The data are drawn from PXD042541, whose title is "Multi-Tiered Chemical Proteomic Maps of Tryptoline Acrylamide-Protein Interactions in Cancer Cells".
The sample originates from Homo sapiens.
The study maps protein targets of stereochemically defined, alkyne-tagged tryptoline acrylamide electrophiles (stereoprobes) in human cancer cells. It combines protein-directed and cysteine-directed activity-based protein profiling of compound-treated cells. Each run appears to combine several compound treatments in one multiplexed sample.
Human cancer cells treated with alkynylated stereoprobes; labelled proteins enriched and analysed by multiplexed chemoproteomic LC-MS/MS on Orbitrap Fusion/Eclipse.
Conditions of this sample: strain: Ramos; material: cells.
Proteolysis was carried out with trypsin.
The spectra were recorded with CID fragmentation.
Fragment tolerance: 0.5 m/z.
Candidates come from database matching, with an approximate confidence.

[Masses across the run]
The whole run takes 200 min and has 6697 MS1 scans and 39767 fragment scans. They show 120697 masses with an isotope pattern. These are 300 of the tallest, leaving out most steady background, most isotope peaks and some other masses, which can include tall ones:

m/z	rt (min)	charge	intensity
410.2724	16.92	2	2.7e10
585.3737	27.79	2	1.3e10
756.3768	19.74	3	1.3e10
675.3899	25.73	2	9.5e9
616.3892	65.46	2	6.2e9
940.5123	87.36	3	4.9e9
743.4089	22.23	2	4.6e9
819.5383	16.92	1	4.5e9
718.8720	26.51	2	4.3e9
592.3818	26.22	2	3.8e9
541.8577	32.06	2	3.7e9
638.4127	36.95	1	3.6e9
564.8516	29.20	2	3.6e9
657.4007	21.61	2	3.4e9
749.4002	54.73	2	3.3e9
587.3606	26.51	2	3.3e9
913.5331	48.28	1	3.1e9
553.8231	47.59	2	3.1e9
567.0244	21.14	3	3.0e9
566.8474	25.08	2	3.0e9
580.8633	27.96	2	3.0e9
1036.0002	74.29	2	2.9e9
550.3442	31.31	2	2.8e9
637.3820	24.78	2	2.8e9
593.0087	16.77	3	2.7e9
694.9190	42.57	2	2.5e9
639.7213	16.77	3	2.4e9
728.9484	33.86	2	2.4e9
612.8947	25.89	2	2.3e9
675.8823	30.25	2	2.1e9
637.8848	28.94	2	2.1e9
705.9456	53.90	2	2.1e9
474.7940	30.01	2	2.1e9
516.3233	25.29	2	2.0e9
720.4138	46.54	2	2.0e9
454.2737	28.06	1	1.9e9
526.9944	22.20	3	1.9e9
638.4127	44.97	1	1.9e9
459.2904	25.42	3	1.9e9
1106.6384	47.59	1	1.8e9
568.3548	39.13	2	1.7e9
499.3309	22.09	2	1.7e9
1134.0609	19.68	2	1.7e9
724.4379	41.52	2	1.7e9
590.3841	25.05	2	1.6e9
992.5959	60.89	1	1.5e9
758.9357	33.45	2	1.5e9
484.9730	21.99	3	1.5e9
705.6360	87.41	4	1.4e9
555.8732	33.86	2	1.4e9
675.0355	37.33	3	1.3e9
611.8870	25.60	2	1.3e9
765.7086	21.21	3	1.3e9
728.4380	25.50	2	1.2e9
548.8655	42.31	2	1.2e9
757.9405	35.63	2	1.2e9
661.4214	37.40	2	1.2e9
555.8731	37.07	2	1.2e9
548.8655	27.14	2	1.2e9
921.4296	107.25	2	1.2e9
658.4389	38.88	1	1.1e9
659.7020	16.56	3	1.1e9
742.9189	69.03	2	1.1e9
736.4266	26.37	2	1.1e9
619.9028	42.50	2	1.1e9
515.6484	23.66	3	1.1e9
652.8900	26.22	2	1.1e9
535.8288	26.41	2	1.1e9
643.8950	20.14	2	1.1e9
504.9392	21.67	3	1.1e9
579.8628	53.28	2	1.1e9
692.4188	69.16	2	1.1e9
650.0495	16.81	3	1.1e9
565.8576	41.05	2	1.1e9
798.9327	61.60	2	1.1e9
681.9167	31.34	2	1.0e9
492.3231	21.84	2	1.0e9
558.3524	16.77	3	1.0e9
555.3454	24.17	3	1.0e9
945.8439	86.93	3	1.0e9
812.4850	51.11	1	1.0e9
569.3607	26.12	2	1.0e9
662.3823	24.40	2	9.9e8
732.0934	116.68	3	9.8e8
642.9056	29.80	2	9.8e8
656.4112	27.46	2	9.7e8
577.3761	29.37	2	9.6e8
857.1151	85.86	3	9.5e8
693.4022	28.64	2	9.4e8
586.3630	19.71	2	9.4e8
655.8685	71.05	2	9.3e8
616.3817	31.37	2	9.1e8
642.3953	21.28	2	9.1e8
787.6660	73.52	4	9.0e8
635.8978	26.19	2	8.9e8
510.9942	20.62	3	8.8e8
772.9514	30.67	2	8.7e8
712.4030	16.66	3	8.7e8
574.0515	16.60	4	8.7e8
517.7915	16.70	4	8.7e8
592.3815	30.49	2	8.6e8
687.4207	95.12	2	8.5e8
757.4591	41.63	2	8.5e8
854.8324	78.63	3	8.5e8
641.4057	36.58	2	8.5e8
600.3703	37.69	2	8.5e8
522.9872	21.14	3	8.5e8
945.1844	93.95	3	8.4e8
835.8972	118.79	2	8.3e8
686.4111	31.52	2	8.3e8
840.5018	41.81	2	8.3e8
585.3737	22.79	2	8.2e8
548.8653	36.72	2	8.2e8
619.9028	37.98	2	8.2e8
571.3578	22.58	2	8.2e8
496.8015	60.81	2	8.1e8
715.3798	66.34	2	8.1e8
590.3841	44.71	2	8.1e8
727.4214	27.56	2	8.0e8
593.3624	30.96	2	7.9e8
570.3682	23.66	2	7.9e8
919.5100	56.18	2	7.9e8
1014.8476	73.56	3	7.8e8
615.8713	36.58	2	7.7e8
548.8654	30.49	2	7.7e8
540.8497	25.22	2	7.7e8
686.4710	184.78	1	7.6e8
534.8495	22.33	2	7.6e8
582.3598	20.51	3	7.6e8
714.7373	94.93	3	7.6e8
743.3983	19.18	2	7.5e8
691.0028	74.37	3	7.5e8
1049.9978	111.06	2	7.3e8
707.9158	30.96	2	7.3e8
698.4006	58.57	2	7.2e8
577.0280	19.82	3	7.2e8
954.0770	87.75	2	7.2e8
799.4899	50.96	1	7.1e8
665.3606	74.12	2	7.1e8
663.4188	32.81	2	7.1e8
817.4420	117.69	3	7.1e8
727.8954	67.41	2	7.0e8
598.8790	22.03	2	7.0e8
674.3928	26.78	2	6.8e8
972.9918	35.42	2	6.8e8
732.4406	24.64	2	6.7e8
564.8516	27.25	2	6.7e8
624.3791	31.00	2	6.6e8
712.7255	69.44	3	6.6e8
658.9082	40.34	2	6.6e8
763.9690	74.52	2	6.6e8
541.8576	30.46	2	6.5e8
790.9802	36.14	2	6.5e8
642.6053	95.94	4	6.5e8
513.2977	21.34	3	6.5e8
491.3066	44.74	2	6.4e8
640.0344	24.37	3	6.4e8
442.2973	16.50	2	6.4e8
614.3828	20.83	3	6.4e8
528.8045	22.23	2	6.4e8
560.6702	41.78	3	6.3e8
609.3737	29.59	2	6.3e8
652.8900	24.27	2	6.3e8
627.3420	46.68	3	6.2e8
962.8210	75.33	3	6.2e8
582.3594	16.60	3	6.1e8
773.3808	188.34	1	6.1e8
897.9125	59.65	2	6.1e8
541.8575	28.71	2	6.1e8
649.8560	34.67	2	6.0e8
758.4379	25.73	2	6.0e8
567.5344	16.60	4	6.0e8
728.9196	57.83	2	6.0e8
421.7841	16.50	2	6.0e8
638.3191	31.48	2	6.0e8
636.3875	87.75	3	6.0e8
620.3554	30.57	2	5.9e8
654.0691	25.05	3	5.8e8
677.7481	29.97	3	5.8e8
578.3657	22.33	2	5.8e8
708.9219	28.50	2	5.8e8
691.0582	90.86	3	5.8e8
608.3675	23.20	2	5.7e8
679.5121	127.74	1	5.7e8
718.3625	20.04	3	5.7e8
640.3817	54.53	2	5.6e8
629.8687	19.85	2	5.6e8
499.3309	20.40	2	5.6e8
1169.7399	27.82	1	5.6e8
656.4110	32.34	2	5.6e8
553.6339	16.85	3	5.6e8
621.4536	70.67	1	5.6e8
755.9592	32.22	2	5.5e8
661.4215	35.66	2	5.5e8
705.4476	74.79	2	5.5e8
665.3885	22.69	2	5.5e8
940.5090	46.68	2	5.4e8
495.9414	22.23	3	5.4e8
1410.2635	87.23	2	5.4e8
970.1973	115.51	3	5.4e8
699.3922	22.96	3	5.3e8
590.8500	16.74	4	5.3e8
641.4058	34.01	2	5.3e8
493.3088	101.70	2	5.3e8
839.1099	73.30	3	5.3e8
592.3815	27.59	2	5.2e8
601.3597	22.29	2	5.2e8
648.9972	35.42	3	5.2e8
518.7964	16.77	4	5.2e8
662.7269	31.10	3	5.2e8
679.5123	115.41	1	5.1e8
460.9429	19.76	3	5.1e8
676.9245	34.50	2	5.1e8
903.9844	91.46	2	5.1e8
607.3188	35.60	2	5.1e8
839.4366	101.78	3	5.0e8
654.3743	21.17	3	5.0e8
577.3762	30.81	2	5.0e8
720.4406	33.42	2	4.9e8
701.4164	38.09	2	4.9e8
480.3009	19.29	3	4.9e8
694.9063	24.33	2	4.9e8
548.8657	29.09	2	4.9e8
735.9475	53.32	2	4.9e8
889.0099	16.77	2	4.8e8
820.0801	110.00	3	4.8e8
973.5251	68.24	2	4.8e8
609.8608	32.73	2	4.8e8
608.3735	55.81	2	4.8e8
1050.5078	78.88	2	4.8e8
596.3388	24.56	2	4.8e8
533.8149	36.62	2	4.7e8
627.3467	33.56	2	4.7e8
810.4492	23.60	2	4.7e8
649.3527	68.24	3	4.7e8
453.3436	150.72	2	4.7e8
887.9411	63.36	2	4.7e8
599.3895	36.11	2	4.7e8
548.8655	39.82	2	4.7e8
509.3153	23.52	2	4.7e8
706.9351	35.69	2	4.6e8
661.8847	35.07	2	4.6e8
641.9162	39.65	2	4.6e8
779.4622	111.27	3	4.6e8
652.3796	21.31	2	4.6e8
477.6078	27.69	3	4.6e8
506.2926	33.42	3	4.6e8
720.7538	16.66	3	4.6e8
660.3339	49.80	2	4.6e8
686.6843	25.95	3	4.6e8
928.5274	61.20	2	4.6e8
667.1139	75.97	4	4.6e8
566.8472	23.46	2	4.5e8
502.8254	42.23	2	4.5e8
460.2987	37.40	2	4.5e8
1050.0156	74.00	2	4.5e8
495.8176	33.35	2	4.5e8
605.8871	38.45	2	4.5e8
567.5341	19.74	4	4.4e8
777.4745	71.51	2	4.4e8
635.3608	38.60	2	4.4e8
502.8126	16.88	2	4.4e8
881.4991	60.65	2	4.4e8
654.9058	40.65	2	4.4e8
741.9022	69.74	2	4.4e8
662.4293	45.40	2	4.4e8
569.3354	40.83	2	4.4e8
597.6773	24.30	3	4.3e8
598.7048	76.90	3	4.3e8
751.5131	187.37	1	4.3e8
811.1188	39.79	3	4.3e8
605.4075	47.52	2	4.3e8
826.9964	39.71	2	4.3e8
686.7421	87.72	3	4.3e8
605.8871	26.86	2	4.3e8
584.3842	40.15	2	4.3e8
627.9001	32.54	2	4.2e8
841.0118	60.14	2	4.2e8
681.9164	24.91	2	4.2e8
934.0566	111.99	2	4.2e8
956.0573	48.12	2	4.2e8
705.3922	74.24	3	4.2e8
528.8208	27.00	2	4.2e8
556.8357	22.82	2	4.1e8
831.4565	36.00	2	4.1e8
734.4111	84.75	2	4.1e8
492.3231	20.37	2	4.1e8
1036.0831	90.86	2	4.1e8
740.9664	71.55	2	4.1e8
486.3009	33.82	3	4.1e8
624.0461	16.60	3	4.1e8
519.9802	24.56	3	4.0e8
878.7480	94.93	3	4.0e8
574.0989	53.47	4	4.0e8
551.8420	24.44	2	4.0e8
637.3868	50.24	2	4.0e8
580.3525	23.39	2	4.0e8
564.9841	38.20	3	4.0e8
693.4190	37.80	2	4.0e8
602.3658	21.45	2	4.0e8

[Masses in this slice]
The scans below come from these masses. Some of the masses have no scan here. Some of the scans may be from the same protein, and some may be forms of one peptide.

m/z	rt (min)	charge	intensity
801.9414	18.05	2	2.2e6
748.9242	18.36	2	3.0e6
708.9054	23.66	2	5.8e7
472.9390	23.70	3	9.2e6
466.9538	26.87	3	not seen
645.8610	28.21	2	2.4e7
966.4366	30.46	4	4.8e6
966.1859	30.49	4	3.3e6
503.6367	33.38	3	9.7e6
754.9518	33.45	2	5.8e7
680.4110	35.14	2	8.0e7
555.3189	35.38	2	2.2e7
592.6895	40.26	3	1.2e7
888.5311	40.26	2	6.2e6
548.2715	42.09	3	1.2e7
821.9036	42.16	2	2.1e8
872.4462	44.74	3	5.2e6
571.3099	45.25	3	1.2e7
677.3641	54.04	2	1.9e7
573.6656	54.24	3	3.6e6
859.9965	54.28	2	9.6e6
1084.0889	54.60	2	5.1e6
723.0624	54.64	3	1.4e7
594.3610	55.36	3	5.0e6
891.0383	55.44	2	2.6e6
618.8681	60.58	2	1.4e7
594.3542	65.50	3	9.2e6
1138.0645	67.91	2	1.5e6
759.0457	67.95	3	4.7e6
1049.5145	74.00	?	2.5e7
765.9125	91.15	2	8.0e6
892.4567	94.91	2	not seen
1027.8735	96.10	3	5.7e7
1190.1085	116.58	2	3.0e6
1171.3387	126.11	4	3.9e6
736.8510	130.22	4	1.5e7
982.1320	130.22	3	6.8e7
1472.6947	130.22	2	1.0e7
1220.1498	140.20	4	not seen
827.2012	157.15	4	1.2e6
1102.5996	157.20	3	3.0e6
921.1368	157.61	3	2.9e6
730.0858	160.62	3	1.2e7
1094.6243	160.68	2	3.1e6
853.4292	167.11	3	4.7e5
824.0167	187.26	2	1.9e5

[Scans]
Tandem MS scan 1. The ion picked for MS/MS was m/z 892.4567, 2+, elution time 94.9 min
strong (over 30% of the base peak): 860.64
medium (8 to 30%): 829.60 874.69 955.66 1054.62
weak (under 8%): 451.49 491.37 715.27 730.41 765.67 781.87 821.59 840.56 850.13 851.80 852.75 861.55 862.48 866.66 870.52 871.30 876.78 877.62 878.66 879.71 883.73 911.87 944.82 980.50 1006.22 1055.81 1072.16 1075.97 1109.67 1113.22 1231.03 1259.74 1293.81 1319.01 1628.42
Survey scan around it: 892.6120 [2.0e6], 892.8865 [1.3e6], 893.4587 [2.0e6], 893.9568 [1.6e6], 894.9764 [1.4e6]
Assignment: (tmtpro)-WSFDDVPM(ox)TPLR
Assignment confidence: 0.55
Interpreted peaks:
b1 491.37
y6 730.41
y7 829.60
b4 840.56
p-H2O²⁺ 883.73
b5 955.66
b6 1054.62
b6 iso1 1055.81
y11 1293.81

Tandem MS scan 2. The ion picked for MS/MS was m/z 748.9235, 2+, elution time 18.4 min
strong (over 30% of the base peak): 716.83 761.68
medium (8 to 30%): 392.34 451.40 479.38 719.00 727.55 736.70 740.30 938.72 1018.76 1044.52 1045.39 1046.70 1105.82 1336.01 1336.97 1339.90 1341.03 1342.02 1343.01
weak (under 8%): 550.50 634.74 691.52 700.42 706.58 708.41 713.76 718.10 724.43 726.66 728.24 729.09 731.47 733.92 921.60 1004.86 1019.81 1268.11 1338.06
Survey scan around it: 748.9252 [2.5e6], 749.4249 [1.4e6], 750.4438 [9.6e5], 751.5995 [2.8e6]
Assignment: (tmtpro)-SSPC(cam)PNVK(tmtpro)
Assignment confidence: 0.99
Interpreted peaks:
b1 392.34
y1 or a2 451.40
b2 479.38
y2 550.50
b4 736.70
p-H2O²⁺ 740.30
y4 761.68
y5 921.60
y6 1018.76
y6 iso1 1019.81
b7 1046.70
y7 1105.82

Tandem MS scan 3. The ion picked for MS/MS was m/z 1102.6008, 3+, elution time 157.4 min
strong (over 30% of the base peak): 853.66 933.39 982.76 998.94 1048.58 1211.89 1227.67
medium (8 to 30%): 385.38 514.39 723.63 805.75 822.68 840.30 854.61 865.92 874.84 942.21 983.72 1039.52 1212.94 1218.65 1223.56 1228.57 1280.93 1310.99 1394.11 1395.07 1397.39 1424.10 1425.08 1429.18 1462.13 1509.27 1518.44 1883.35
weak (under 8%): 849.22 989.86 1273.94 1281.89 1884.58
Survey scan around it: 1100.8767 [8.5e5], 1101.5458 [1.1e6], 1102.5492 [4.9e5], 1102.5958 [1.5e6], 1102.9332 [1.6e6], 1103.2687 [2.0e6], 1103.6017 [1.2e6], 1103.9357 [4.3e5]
Assignment: (tmtpro)-ATFVVGNSSLLDTSSVLVTQEPEIELPR
Assignment confidence: 0.99
Interpreted peaks:
y3 385.38
y4 514.39
b4 723.63
y14²⁺ 805.75
b5 822.68
b14-H2O²⁺ or y15-H2O²⁺ 840.30
y7 853.66
y7 iso1 854.61
b16-H2O²⁺ 933.39
b16²⁺ 942.21
y8 982.76
y8 iso1 983.72
b17-H2O²⁺ 989.86
b17²⁺ 998.94
b18-H2O²⁺ 1039.52
b18²⁺ 1048.58
y10 1211.89
y10 iso1 1212.94
b21-H2O²⁺ 1218.65
b10 1280.93
b10 iso1 1281.89
y11 1310.99
b11 1394.11
b11 iso1 1395.07
y12 1424.10
y12 iso1 1425.08
b16 1883.35

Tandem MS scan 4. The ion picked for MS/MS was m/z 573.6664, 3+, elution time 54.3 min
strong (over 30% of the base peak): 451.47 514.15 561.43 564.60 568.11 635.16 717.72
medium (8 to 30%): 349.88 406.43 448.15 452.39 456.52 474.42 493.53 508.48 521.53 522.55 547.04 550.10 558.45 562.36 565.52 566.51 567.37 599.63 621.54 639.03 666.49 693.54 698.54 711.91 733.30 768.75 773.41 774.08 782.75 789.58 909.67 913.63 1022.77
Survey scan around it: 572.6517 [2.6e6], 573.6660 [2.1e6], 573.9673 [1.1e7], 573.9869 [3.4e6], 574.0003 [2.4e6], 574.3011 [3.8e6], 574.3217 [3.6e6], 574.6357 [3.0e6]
Assignment: (tmtpro)-TYETNLEIK(tmtpro)
Assignment confidence: 0.99
Interpreted peaks:
b1 406.43
y1 451.47
y1 iso1 452.39
b6²⁺ 514.15
y2 564.60
y2 iso1 565.52
p-H2O³⁺ 568.11
b8²⁺ 635.16
y3 693.54
b3 698.54
b5 913.63

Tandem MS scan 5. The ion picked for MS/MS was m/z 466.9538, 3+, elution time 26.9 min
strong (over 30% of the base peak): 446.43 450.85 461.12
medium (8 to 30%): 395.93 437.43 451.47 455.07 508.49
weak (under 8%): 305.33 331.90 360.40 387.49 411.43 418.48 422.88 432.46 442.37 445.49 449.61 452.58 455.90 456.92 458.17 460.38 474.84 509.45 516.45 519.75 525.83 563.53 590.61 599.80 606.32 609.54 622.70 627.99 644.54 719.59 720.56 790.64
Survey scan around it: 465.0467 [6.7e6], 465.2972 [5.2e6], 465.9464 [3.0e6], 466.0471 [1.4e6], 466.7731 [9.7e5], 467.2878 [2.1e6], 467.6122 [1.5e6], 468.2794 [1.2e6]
Assignment: (tmtpro)-ITAEATGK(tmtpro)
Assignment confidence: 0.70
Other contenders: (tmtpro)-LTAEATGK(tmtpro) [0.25]
Interpreted peaks, taking the likeliest candidate:
y3²⁺ 305.33
b4²⁺ 360.40
b5²⁺ 395.93
b1 418.48
b6-H2O²⁺ 437.43
b6²⁺ 446.43
y1 451.47
y1 iso1 452.58
p-H2O³⁺ 461.12
y2 508.49
y2 iso1 509.45
b3 590.61
y3 609.54
b4 719.59
b4 iso1 720.56
b5 790.64

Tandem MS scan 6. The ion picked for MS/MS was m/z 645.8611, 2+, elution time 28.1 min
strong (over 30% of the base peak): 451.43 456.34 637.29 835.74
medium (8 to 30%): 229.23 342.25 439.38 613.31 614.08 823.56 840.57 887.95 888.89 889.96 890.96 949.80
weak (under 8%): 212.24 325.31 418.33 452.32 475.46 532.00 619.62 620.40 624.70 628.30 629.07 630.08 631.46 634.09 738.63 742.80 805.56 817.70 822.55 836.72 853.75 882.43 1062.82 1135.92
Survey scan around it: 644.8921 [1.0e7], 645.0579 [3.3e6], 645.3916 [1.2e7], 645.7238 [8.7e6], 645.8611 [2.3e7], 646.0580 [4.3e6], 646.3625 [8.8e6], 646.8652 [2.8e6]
Assignment: NNLNPTWK(tmtpro)
Assignment confidence: 0.99
Interpreted peaks:
b2-NH3 212.24
b2 229.23
b3-NH3 325.31
b3 342.25
y4²⁺ 418.33
b4-NH3 439.38
y1 451.43
y1 iso1 452.32
b4 456.34
y5²⁺ 475.46
y6²⁺ 532.00
y2-H2O 619.62
p-H2O²⁺ 637.29
y3 738.63
y4-H2O 817.70
b7-H2O 822.55
b7-NH3 823.56
y4 835.74
y4 iso1 836.72
b7 840.57
y5 949.80
y6 1062.82

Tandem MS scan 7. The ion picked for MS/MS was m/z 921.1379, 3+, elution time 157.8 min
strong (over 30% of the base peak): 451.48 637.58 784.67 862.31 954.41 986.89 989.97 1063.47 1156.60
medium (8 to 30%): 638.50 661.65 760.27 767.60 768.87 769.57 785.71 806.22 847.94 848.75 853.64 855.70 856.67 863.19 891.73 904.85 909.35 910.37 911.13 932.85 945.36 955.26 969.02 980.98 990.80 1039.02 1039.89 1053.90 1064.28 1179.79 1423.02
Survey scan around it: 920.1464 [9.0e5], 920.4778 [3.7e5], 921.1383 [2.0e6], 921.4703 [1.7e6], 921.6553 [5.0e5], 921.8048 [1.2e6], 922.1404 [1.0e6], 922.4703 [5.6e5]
Assignment: (tmtpro)-TLTDEDEADQGGWLAAFWK(tmtpro)
Assignment confidence: 0.90
Interpreted peaks:
y1 451.48
y2 637.58
y2 iso1 638.50
b12-H2O²⁺ 760.27
y3-NH3 767.60
y3 784.67
y3 iso1 785.71
y4 855.70
y4 iso1 856.67
b13²⁺ 862.31
b15-H2O²⁺ 945.36
b15²⁺ 954.41
b16²⁺ 989.97
y6 1039.89
b17²⁺ 1063.47
b8 1179.79

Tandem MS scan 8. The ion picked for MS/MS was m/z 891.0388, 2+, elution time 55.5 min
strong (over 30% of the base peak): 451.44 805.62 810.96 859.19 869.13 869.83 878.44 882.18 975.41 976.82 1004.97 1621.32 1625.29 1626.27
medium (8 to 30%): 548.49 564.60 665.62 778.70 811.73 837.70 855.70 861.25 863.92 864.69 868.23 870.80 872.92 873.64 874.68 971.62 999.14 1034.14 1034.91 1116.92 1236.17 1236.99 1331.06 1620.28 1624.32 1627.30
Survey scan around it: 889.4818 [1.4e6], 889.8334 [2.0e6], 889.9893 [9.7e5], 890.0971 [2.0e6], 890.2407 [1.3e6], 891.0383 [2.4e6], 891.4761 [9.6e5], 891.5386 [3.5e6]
Assignment: (tmtpro)-EDLNQVITIK(tmtpro)
Assignment confidence: 0.90
Interpreted peaks:
y1 451.44
y2 564.60
y3 665.62
y4 778.70
p-H2O²⁺ 882.18
b7 1116.92
b9 or y9-NH3 1331.06

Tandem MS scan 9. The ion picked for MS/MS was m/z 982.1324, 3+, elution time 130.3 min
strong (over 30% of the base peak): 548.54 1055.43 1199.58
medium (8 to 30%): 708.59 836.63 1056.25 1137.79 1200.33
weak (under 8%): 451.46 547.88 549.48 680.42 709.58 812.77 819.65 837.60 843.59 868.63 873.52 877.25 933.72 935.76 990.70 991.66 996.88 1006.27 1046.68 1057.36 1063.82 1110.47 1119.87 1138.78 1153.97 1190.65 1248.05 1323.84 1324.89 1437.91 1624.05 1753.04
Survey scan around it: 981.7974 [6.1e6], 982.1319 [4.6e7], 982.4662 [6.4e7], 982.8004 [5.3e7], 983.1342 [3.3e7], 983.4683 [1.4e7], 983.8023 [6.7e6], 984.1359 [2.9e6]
Assignment: (tmtpro)-DMEYFFGENWEEQVQC(cam)PK(tmtpro)
Assignment confidence: 0.99
Interpreted peaks:
y1 451.46
y2 548.54
y2 iso1 549.48
b3 680.42
y3 708.59
y3 iso1 709.58
b10²⁺ 812.77
y4-NH3 819.65
y4 836.63
y4 iso1 837.60
b4 843.59
b11²⁺ 877.25
y5 935.76
b5 990.70
b5 iso1 991.66
b14²⁺ 1055.43
y6 1063.82
b6 1137.79
b6 iso1 1138.78
b8 1323.84
b8 iso1 1324.89
b9 1437.91
b10 1624.05
b11 1753.04

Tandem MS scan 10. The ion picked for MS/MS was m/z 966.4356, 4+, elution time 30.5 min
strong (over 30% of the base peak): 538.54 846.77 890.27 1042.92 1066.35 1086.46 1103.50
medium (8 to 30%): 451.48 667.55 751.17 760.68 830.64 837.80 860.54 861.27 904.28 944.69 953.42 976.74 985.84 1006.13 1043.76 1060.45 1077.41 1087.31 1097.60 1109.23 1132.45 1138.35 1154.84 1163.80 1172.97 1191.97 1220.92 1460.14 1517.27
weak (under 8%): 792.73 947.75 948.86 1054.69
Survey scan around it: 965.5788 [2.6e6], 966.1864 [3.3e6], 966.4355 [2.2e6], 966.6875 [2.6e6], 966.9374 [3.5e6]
Assignment: (tmtpro)-GYNHGQGSYSYSN(deam)SYNSPGGGGGSDYNYESK(tmtpro)
Assignment confidence: 0.40
Other contenders: (tmtpro)-GYN(deam)HGQGSYSYSNSYNSPGGGGGSDYNYESK(tmtpro) [0.20]; (tmtpro)-GYNHGQ(deam)GSYSYSNSYNSPGGGGGSDYNYESK(tmtpro) [0.10]; (tmtpro)-GYNHGQGSYSYSNSYN(deam)SPGGGGGSDYNYESK(tmtpro) [0.10]
Interpreted peaks, taking the likeliest candidate:
y1 451.48
y2 538.54
y3 667.55
y4 830.64
y14²⁺ 846.77
b13²⁺ 861.27
y15²⁺ 890.27
y5 944.69
b16²⁺ 1042.92
b17²⁺ 1086.46
b19-H2O²⁺ 1154.84
b19²⁺ 1163.80
y20²⁺ 1172.97
b20²⁺ 1191.97
b21²⁺ 1220.92
b26²⁺ 1460.14
b27²⁺ 1517.27

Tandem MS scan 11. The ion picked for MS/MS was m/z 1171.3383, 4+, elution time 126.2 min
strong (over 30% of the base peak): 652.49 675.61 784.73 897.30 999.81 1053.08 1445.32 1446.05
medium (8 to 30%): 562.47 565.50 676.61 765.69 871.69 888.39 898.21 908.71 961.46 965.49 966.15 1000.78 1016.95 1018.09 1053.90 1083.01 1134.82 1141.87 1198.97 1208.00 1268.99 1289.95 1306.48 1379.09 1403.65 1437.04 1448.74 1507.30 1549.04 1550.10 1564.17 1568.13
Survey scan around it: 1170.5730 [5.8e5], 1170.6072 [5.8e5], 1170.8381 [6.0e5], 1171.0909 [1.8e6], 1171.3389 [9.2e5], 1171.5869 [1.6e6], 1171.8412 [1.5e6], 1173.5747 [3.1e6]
Assignment: (tmtpro)-QEIPVQPTTSYSIQN(deam)LYSYENQPQPSDEC(cam)TLLSNK(tmtpro) isolated at M+1
Assignment confidence: 0.35
Other contenders: (tmtpro)-QEIPVQPTTSYSIQNLYSYEN(deam)QPQPSDEC(cam)TLLSNK(tmtpro) isolated at M+1 [0.15]; (tmtpro)-QEIPVQ(deam)PTTSYSIQNLYSYENQPQPSDEC(cam)TLLSNK(tmtpro) isolated at M+1 [0.10]; (tmtpro)-QEIPVQPTTSYSIQ(deam)NLYSYENQPQPSDEC(cam)TLLSNK(tmtpro) isolated at M+1 [0.10]
Interpreted peaks, taking the likeliest candidate:
b2 562.47
y2 565.50
y3 652.49
b3 675.61
b3 iso1 676.61
y4 765.69
y11²⁺ 784.73
b5 871.69
y13²⁺ 897.30
y14²⁺ 961.46
b6 999.81
b6 iso1 1000.78
b17²⁺ 1134.82
y18-H2O²⁺ 1198.97
y18²⁺ 1208.00
y8 1268.99
y21²⁺ 1403.65
b22²⁺ 1445.32
b11 1549.04
b11 iso1 1550.10

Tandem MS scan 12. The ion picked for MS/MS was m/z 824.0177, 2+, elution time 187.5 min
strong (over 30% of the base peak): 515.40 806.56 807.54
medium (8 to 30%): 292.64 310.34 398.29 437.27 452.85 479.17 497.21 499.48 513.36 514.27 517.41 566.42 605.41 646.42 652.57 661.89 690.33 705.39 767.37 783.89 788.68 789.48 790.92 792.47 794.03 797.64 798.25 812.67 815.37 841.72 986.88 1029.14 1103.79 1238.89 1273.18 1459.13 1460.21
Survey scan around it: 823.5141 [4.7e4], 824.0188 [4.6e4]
Assignment: no peptide assigned

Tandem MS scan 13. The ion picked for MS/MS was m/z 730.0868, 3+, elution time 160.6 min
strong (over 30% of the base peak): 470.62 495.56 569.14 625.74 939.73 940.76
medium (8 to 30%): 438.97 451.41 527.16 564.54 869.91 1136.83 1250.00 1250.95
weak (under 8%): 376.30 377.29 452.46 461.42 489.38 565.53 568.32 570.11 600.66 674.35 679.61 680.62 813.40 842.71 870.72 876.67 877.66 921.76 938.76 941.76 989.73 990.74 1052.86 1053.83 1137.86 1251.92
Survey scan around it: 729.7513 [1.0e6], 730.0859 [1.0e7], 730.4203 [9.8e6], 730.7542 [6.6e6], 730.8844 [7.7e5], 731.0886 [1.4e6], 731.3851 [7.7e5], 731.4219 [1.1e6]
Assignment: (tmtpro)-EELEALFLPYDLK(tmtpro)
Assignment confidence: 0.99
Interpreted peaks:
b5²⁺ 438.97
y1 451.41
y1 iso1 452.46
y5²⁺ 470.62
b6²⁺ 495.56
y6²⁺ 527.16
y2 564.54
y2 iso1 565.53
b7²⁺ 569.14
y7²⁺ 600.66
b8²⁺ 625.74
y3 679.61
y3 iso1 680.62
y4 842.71
b12²⁺ 869.91
b5 876.67
b5 iso1 877.66
y5-H2O 921.76
y5 939.73
y5 iso1 940.76
b6 989.73
b6 iso1 990.74
y6 1052.86
y6 iso1 1053.83
b7 1136.83
b7 iso1 1137.86
b8 1250.00
b8 iso1 1250.95

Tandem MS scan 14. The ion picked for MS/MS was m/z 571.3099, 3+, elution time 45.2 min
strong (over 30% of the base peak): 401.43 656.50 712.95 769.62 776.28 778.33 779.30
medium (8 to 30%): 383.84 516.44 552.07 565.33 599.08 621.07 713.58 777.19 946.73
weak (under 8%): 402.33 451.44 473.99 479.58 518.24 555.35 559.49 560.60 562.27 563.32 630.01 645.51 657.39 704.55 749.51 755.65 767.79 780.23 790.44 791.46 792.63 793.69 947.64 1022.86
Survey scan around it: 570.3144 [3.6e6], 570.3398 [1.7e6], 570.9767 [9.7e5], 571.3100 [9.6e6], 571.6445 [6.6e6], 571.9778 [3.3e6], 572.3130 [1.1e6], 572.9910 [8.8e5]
Assignment: (tmtpro)-SSMRPGFEDIIR
Assignment confidence: 0.99
Interpreted peaks:
b4²⁺ 383.84
y3 401.43
y3 iso1 402.33
a2 451.44
y8²⁺ 473.99
b2 479.58
y4 516.44
y9²⁺ 552.07
b8²⁺ 599.08
y5 645.51
b9²⁺ 656.50
b10²⁺ 712.95
b4-NH3 749.51
b11²⁺ 769.62
y8 946.73
y8 iso1 947.64

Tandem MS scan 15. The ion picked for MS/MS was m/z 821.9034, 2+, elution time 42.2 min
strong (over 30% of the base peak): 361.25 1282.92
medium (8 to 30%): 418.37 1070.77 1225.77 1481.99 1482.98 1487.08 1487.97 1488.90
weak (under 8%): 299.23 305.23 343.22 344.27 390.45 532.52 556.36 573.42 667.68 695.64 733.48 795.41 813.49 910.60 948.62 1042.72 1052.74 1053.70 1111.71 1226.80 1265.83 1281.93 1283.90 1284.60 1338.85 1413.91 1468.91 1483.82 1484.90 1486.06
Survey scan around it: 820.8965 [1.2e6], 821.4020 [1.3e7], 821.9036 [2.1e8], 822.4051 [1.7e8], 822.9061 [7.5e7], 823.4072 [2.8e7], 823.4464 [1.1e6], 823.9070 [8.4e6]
Assignment: (tmtpro)-INYQSC(cam)PDWR
Assignment confidence: 0.99
Interpreted peaks:
y2-NH3 344.27
y2 361.25
a1 390.45
b1 418.37
b2 532.52
y4 573.42
a3 667.68
b3 695.64
y5 733.48
b5 910.60
y7 948.62
a6 1042.72
b6-H2O 1052.74
b6 1070.77
y8 1111.71
y9 1225.77
y9 iso1 1226.80
b8-NH3 1265.83
b8 1282.92
b8 iso1 1283.90
b9 1468.91

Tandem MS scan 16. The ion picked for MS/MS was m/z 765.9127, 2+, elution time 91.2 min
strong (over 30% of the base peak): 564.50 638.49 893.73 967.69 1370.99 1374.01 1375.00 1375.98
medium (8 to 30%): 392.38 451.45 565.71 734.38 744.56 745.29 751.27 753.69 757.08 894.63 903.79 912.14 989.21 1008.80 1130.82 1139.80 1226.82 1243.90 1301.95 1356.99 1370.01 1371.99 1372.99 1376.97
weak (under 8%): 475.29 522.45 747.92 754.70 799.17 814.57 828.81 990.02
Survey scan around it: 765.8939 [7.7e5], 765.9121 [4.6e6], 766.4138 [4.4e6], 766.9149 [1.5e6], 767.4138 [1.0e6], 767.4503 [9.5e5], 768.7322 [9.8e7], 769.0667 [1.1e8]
Assignment: (tmtpro)-SMDLSEYIIR
Assignment confidence: 0.99
Interpreted peaks:
b1 392.38
y4 564.50
b3 638.49
p-H2O²⁺ 757.08
y7 893.73
y7 iso1 894.63
b6 967.69
y8 1008.80
b7 1130.82
y9 1139.80
b8 1243.90
b9 1356.99

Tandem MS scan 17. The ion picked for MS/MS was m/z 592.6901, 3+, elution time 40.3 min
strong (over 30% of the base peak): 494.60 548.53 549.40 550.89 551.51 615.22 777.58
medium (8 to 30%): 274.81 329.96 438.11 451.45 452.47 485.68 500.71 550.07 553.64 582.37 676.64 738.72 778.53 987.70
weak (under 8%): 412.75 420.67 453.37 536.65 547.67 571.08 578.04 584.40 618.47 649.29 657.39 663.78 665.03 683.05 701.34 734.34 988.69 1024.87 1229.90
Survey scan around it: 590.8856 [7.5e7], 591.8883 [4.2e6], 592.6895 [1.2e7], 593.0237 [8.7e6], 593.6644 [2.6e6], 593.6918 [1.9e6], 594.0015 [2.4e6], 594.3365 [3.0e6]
Assignment: (tmtpro)-SQEQPLLQPK(tmtpro)
Assignment confidence: 0.99
Interpreted peaks:
y2²⁺ 274.81
b5²⁺ 438.11
y1 451.45
b6-H2O²⁺ 485.68
b6²⁺ 494.60
y6²⁺ 500.71
y2 548.53
y2 iso1 549.40
b7²⁺ 550.89
b8²⁺ 615.22
b9²⁺ 663.78
y3 676.64
b4 777.58
b4 iso1 778.53
b6 987.70
b6 iso1 988.69

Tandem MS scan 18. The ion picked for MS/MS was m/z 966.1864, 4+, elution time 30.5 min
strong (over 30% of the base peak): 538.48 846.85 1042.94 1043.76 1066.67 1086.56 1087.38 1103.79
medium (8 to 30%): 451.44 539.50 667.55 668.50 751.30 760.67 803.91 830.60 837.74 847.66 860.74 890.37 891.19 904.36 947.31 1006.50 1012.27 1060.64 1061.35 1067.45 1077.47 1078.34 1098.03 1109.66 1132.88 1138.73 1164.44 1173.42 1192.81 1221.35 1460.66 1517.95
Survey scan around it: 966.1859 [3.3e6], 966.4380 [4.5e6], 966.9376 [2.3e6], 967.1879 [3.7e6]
Assignment: (tmtpro)-GYNHGQGSYSYSNSYNSPGGGGGSDYNYESK(tmtpro)
Assignment confidence: 0.90
Interpreted peaks:
y1 451.44
y2 538.48
y2 iso1 539.50
y3 667.55
y3 iso1 668.50
y4 830.60
y14²⁺ 846.85
b13²⁺ 860.74
y15²⁺ 890.37
b14²⁺ 904.36
y16²⁺ 947.31
b16²⁺ 1042.94

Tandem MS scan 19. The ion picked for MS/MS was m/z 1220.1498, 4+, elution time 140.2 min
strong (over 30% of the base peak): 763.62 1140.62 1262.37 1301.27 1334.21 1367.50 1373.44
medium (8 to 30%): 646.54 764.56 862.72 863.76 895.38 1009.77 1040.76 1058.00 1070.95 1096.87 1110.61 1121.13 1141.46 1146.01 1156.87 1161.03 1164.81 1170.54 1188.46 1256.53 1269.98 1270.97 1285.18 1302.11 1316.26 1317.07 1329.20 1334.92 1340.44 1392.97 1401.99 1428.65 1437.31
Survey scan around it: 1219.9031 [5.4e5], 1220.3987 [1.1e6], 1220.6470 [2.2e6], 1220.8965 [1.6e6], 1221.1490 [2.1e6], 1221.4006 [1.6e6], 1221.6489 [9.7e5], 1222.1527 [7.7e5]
Assignment: K(tmtpro)TVNLSIPLSETSSTK(tmtpro)LSHIDEYISSSPTYQTVPDFQR
Assignment confidence: 0.35
Other contenders: (tmtpro)-KTVNLSIPLSETSSTK(tmtpro)LSHIDEYISSSPTYQTVPDFQR [0.15]
Interpreted peaks, taking the likeliest candidate:
y13²⁺ 763.62
y17²⁺ 1009.77
b8-NH3 1140.62
b8-NH3 iso1 1141.46
b19²⁺ 1317.07
b20²⁺ 1373.44

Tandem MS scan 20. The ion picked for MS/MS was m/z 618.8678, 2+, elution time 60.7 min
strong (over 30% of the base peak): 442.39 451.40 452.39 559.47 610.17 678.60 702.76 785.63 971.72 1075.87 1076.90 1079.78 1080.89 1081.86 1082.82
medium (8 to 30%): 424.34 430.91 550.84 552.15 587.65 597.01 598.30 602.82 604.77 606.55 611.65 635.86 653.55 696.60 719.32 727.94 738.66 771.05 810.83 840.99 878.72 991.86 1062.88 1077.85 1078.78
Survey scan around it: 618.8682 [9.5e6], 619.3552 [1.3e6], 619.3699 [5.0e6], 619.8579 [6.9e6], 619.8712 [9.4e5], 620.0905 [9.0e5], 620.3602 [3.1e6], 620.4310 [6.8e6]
Assignment: (tmtpro)-FPETVLAR
Assignment confidence: 0.95
Interpreted peaks:
a1 424.34
b1 452.39
y5 559.47
p-H2O²⁺ 610.17
b3 678.60
y7 785.63
b5 878.72
b6 991.86
b7 1062.88

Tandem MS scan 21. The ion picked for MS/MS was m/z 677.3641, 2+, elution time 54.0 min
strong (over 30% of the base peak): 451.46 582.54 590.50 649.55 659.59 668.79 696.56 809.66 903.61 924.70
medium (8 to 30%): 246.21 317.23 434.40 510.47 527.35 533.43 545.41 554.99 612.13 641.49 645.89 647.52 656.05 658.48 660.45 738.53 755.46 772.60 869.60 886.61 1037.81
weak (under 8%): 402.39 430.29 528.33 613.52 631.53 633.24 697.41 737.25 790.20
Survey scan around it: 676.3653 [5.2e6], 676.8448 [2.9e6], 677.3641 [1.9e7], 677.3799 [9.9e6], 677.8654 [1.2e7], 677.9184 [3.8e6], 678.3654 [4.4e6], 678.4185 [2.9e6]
Assignment: MNALDLNMK(tmtpro)
Assignment confidence: 0.99
Interpreted peaks:
b2 246.21
b3 317.23
a4 402.39
b4 430.29
y1-NH3 434.40
y1 451.46
y6-H2O²⁺ 510.47
b5-H2O 527.35
b5 545.41
y7²⁺ 554.99
y2 582.54
y8²⁺ 612.13
b6-NH3 641.49
b6 658.48
p-H2O²⁺ 668.79
y3 696.56
y3 iso1 697.41
b7-NH3 755.46
b7 772.60
y4 809.66
b8-NH3 886.61
b8 903.61
y5 924.70
y6 1037.81

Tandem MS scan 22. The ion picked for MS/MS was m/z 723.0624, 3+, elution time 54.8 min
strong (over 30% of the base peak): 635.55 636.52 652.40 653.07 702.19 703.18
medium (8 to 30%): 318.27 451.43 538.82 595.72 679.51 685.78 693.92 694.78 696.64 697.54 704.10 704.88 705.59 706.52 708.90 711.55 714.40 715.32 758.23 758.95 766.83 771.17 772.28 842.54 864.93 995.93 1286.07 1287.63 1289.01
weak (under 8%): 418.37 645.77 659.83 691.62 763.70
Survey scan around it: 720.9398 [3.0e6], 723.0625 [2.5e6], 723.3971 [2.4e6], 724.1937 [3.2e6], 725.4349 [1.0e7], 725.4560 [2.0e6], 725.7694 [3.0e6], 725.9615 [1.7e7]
Assignment: (tmtpro)-LDNSPNMNITQPSK(tmtpro)
Assignment confidence: 0.90
Interpreted peaks:
b1 418.37
y1 451.43
y2 or b7²⁺ 538.82
y3 635.55
y3 iso1 636.52
b9²⁺ 652.40
b10²⁺ 703.18
b11-H2O²⁺ 758.23
y4 763.70
y5 864.93

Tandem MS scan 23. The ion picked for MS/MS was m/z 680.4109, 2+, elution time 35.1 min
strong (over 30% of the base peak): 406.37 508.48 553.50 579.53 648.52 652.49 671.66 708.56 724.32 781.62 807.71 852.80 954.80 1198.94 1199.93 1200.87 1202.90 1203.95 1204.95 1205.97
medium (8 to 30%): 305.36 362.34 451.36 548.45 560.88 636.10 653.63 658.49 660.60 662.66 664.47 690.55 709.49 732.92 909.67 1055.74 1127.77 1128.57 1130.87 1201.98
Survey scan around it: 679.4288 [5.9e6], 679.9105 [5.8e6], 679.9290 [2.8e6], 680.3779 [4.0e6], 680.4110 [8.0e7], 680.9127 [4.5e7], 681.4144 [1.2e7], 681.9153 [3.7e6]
Assignment: (tmtpro)-TFVEAGK(tmtpro)
Assignment confidence: 0.99
Interpreted peaks:
b1 406.37
y1 451.36
y2 508.48
b2 553.50
y3 579.53
b3 652.49
b3 iso1 653.63
p-H2O²⁺ 671.66
y4-H2O 690.55
y4 708.56
y4 iso1 709.49
b4 781.62
y5 807.71
b6 909.67
y6 954.80

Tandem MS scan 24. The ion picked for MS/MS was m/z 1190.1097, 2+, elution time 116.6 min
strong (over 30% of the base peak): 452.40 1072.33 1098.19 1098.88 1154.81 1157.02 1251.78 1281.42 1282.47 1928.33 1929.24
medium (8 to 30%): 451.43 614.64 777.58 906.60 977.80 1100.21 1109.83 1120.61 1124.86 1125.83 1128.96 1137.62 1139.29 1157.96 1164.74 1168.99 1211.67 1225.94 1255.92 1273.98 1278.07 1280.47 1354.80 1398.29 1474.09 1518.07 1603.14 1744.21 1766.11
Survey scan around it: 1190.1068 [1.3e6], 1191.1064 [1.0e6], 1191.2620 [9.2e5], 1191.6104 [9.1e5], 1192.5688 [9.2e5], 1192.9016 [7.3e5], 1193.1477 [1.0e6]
Assignment: (tmtpro)-FPSPEYETFAEYYK(tmtpro)
Assignment confidence: 0.99
Interpreted peaks:
y1 451.43
b1 452.40
y2 614.64
y3 777.58
y4 906.60
y5 977.80
y6 1124.86
b7 1154.81
y7 1225.94
b8 1255.92
y8 1354.80
b10 1474.09
y9 1518.07
b11 1603.14
y11 1744.21
b12 1766.11
y13 1928.33

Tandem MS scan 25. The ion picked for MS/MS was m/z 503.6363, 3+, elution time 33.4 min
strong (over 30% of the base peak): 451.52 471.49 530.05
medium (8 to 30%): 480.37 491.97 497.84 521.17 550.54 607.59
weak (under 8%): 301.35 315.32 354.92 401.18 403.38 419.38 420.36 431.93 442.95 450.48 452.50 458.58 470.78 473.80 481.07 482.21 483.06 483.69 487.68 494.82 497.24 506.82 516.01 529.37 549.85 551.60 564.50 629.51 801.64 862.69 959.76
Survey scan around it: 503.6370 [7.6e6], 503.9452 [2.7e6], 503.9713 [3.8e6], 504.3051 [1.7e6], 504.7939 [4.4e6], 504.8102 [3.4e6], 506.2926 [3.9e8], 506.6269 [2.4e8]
Assignment: (tmtpro)-NPIGDTGVK(tmtpro)
Assignment confidence: 0.99
Interpreted peaks:
b1 419.38
y6-H2O²⁺ 431.93
y1 451.52
y1 iso1 452.50
b7-H2O²⁺ 471.49
b7²⁺ 480.37
b8-H2O²⁺ 521.17
b8²⁺ 530.05
y2 550.54
y2 iso1 551.60
y3 607.59
b3 629.51
b7 959.76

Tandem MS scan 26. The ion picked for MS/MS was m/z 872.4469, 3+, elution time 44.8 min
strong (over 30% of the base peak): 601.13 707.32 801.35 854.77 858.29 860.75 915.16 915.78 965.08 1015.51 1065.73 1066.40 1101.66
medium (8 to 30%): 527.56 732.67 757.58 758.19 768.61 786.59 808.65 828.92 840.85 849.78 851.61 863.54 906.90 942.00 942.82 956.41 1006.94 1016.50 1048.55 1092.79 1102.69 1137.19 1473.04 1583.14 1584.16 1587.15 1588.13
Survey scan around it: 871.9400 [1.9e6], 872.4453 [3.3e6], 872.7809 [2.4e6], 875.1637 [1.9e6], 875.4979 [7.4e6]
Assignment: (tmtpro)-GTQVGVALGDLQASVYSC(cam)MAQR
Assignment confidence: 0.55
Interpreted peaks:
y12²⁺ 707.32
b13²⁺ 758.19
b14²⁺ 801.35
y7 915.78
y9 1101.66
y9 iso1 1102.69

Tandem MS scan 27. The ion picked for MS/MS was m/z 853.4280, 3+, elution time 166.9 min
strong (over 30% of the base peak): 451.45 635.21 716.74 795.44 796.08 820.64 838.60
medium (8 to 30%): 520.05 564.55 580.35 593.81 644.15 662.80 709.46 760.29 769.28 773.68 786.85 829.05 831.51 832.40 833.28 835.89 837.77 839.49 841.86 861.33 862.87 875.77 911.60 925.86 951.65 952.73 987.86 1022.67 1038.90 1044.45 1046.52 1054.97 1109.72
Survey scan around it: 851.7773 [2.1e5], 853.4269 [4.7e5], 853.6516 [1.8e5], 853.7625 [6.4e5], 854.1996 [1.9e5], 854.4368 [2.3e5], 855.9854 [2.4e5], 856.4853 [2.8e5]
Assignment: (tmtpro)-LATTALYFTYSALEEEM(ox)ER
Assignment confidence: 0.99
Interpreted peaks:
y3 451.45
y4 580.35
b9-H2O²⁺ 635.21
b9²⁺ 644.15
y5 709.46
b10-H2O²⁺ 716.74
b11-H2O²⁺ 760.29
b11²⁺ 769.28
y6 838.60
y6 iso1 839.49
b13²⁺ 861.33
b6 875.77
b14²⁺ or y15-H2O²⁺ 925.86
y7 951.65
y7 iso1 952.73
y8 1022.67
b7 1038.90
b16²⁺ 1054.97
y9 1109.72

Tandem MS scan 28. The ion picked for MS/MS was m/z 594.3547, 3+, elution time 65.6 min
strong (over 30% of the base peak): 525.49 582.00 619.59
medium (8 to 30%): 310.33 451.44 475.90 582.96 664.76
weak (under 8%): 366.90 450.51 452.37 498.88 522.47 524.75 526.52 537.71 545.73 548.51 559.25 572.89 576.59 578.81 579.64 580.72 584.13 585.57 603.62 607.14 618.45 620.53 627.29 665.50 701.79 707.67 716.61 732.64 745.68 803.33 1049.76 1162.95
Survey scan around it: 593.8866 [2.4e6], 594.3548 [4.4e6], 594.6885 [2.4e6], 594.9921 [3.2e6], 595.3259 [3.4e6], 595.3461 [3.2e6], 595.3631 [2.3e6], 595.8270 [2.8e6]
Assignment: (tmtpro)-SVVC(cam)EAVIPAK(tmtpro)
Assignment confidence: 0.90
Interpreted peaks:
y3²⁺ 310.33
y4²⁺ 366.90
y1 451.44
y1 iso1 452.37
b6²⁺ 475.90
y2 522.47
b7²⁺ 525.49
b8²⁺ 582.00
y3 619.59
y3 iso1 620.53
y4 732.64
b7 1049.76

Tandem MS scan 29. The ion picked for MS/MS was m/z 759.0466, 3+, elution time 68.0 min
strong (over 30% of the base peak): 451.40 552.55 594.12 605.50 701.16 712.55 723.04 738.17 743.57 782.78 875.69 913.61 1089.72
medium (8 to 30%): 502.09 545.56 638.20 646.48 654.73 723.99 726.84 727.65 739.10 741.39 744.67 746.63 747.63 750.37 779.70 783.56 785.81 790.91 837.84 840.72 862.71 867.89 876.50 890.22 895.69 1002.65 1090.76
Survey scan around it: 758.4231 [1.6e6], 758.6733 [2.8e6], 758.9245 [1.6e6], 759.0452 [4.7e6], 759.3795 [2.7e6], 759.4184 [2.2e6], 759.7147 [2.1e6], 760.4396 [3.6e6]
Assignment: (tmtpro)-DGTFNYSPDVYC(cam)TK(tmtpro)
Assignment confidence: 0.99
Interpreted peaks:
y1 451.40
b6²⁺ 502.09
b7²⁺ or y6²⁺ 545.56
y2 552.55
y7²⁺ or b8²⁺ 594.12
b10²⁺ 701.16
y3 712.55
b11²⁺ 782.78
y11-H2O²⁺ 840.72
b12²⁺ 862.71
y4 875.69
y4 iso1 876.50
b6 1002.65
y6 1089.72
y6 iso1 1090.76

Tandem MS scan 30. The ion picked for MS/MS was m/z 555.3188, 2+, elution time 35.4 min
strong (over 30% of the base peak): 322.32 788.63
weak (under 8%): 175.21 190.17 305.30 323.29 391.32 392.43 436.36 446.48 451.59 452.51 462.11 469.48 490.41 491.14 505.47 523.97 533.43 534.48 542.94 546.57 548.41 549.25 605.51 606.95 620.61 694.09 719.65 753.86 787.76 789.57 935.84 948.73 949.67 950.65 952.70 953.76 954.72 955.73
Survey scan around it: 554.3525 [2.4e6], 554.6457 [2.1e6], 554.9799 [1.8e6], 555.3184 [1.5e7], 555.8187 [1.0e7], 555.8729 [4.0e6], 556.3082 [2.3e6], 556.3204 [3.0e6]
Assignment: (tmtpro)-SLPADFR
Assignment confidence: 0.80
Interpreted peaks:
y1 175.21
y2-NH3 305.30
y2 322.32
y4-H2O 490.41
b2 505.47
p-H2O²⁺ 546.57
b5 788.63
b5 iso1 789.57

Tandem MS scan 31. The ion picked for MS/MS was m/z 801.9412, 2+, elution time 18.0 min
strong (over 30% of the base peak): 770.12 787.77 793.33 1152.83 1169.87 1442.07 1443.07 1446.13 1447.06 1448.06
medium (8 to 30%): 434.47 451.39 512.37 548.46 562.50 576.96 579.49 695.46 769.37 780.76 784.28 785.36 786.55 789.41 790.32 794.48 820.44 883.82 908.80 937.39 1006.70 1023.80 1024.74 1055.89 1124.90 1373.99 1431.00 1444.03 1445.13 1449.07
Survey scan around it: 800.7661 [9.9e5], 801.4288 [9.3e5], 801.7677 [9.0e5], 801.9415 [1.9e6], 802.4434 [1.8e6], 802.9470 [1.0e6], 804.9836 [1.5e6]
Assignment: (tmtpro)-ENFNSQQK(tmtpro)
Assignment confidence: 0.99
Interpreted peaks:
b1 434.47
y1 451.39
b2 548.46
y2-NH3 562.50
y2 579.49
b3 695.46
p-H2O²⁺ 793.33
y5 908.80
b6-H2O 1006.70
b6 1024.74
y6 1055.89
b7 1152.83
y7 1169.87

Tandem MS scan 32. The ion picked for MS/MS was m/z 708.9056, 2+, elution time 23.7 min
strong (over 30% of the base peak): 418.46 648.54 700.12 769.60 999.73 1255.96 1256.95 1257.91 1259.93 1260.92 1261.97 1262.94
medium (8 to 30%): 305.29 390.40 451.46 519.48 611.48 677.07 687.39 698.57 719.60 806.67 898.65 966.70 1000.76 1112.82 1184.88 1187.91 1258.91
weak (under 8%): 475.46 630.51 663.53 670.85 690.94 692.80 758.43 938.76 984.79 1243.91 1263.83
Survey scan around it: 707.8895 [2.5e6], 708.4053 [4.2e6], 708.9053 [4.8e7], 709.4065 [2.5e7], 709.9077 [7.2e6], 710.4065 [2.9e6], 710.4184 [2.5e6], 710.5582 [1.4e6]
Assignment: (tmtpro)-LTEASC(cam)K(tmtpro)
Assignment confidence: 0.99
Interpreted peaks:
a1 390.40
b1 418.46
y1 451.46
b2 519.48
y2 611.48
b3-H2O 630.51
b3 648.54
y3 698.57
p-H2O²⁺ 700.12
b4 719.60
y4 769.60
b5 806.67
y5 898.65
a6 938.76
b6 966.70
y6 999.73
y6 iso1 1000.76

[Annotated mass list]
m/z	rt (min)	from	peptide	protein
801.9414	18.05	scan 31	(tmtpro)-ENFNSQQK(tmtpro)	DICER1
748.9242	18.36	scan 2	(tmtpro)-SSPC(cam)PNVK(tmtpro)	UNK
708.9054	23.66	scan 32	(tmtpro)-LTEASC(cam)K(tmtpro)	NLRP7
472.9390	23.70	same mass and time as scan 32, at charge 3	(tmtpro)-LTEASC(cam)K(tmtpro)	NLRP7
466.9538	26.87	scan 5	(tmtpro)-ITAEATGK(tmtpro) (I or L uncertain)	NCOA3 (or a close relative)
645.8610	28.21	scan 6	NNLNPTWK(tmtpro)	CPNE1
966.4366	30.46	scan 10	(tmtpro)-GYNHGQGSYSYSN(deam)SYNSPGGGGGSDYNYESK(tmtpro) (only a guess)	ILF3, if the peptide is right
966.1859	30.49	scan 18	(tmtpro)-GYNHGQGSYSYSNSYNSPGGGGGSDYNYESK(tmtpro)	ILF3
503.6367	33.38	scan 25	(tmtpro)-NPIGDTGVK(tmtpro)	NLRP7
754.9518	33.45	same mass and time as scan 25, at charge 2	(tmtpro)-NPIGDTGVK(tmtpro)	NLRP7
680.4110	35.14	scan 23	(tmtpro)-TFVEAGK(tmtpro)	BCCIP
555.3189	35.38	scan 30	(tmtpro)-SLPADFR (uncertain)	DICER1, if the peptide is right
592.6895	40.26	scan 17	(tmtpro)-SQEQPLLQPK(tmtpro)	UNK
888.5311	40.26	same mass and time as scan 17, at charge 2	(tmtpro)-SQEQPLLQPK(tmtpro)	UNK
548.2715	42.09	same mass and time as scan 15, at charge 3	(tmtpro)-INYQSC(cam)PDWR	CD38
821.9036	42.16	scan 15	(tmtpro)-INYQSC(cam)PDWR	CD38
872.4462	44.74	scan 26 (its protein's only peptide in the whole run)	(tmtpro)-GTQVGVALGDLQASVYSC(cam)MAQR (uncertain)	SHPK, if the peptide is right (rests on one peptide)
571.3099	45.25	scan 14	(tmtpro)-SSMRPGFEDIIR	NCOA3
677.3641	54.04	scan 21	MNALDLNMK(tmtpro)	HMOX2
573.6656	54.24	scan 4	(tmtpro)-TYETNLEIK(tmtpro)	NLRP7
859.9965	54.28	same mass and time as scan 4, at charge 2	(tmtpro)-TYETNLEIK(tmtpro)	NLRP7
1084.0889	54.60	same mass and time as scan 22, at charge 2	(tmtpro)-LDNSPNMNITQPSK(tmtpro)	NCOA3
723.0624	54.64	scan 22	(tmtpro)-LDNSPNMNITQPSK(tmtpro)	NCOA3
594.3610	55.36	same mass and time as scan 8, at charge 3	(tmtpro)-EDLNQVITIK(tmtpro)	GOLGB1
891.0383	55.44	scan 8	(tmtpro)-EDLNQVITIK(tmtpro)	GOLGB1
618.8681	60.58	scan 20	(tmtpro)-FPETVLAR	CD38
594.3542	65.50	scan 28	(tmtpro)-SVVC(cam)EAVIPAK(tmtpro)	HMGCR
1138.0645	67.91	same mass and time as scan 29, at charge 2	(tmtpro)-DGTFNYSPDVYC(cam)TK(tmtpro)	UNK
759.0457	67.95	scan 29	(tmtpro)-DGTFNYSPDVYC(cam)TK(tmtpro)	UNK
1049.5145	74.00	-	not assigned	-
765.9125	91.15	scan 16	(tmtpro)-SMDLSEYIIR	NAT10
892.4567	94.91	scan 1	(tmtpro)-WSFDDVPM(ox)TPLR (uncertain)	BCCIP, if the peptide is right
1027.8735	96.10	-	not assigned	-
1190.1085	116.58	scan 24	(tmtpro)-FPSPEYETFAEYYK(tmtpro)	DICER1
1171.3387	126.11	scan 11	(tmtpro)-QEIPVQPTTSYSIQN(deam)LYSYENQPQPSDEC(cam)TLLSNK(tmtpro) isolated at M+1 (only a guess)	DICER1, if the peptide is right
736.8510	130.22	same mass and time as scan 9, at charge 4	(tmtpro)-DMEYFFGENWEEQVQC(cam)PK(tmtpro)	HMOX2
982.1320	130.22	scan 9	(tmtpro)-DMEYFFGENWEEQVQC(cam)PK(tmtpro)	HMOX2
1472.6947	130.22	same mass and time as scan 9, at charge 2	(tmtpro)-DMEYFFGENWEEQVQC(cam)PK(tmtpro)	HMOX2
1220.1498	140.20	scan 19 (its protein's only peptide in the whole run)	K(tmtpro)TVNLSIPLSETSSTK(tmtpro)LSHIDEYISSSPTYQTVPDFQR (only a guess)	AMPD1, if the peptide is right (rests on one peptide)
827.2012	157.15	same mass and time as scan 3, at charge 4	(tmtpro)-ATFVVGNSSLLDTSSVLVTQEPEIELPR	HMGCR
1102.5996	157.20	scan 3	(tmtpro)-ATFVVGNSSLLDTSSVLVTQEPEIELPR	HMGCR
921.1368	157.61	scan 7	(tmtpro)-TLTDEDEADQGGWLAAFWK(tmtpro)	NAT10
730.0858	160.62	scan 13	(tmtpro)-EELEALFLPYDLK(tmtpro)	NAT10
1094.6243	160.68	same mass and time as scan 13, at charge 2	(tmtpro)-EELEALFLPYDLK(tmtpro)	NAT10
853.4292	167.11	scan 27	(tmtpro)-LATTALYFTYSALEEEM(ox)ER	HMOX2
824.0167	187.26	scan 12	not assigned	-

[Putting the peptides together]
- Scans 2, 17 and 29: 3 peptides of RING finger protein unkempt homolog (UNK, Q9C0B0). These scans cover residues 79-92, 254-261 and 447-456 of its 810 residues.
- Scans 3 and 28: 2 peptides of 3-hydroxy-3-methylglutaryl-coenzyme A reductase (HMGCR, P04035). These scans cover residues 413-440 and 705-715 of its 888 residues.
- Scans 4, 25 and 32: 3 peptides of NACHT, LRR and PYD domains-containing protein 7 (NLRP7, Q8WX94). These scans cover residues 830-836, 856-864 and 940-948 of its 980 residues.
- Scans 5, 14 and 22: 3 peptides of Nuclear receptor coactivator 3 (NCOA3, Q9Y6Q9). These scans cover residues 287-298, 548-561 and 701-708 of its 1424 residues. 1 of the peptides could also come from a close relative.
- Scans 7, 13 and 16: 3 peptides of RNA cytidine acetyltransferase (NAT10, Q9H0A0). These scans cover residues 751-769, 811-823 and 957-966 of its 1025 residues.
- Scans 9, 21 and 27: 3 peptides of Heme oxygenase 2 (HMOX2, P30519). These scans cover residues 69-87, 112-129 and 206-214 of its 316 residues.
- Scans 15 and 20: 2 peptides of ADP-ribosyl cyclase/cyclic ADP-ribose hydrolase 1 (CD38, P28907). These scans cover residues 59-66 and 168-177 of its 300 residues.
- Scans 24 and 31: 2 peptides of Endoribonuclease Dicer (DICER1, Q9UPY3). These scans cover residues 960-973 and 1608-1615 of its 1922 residues. Scans 11 and 30 may belong here too.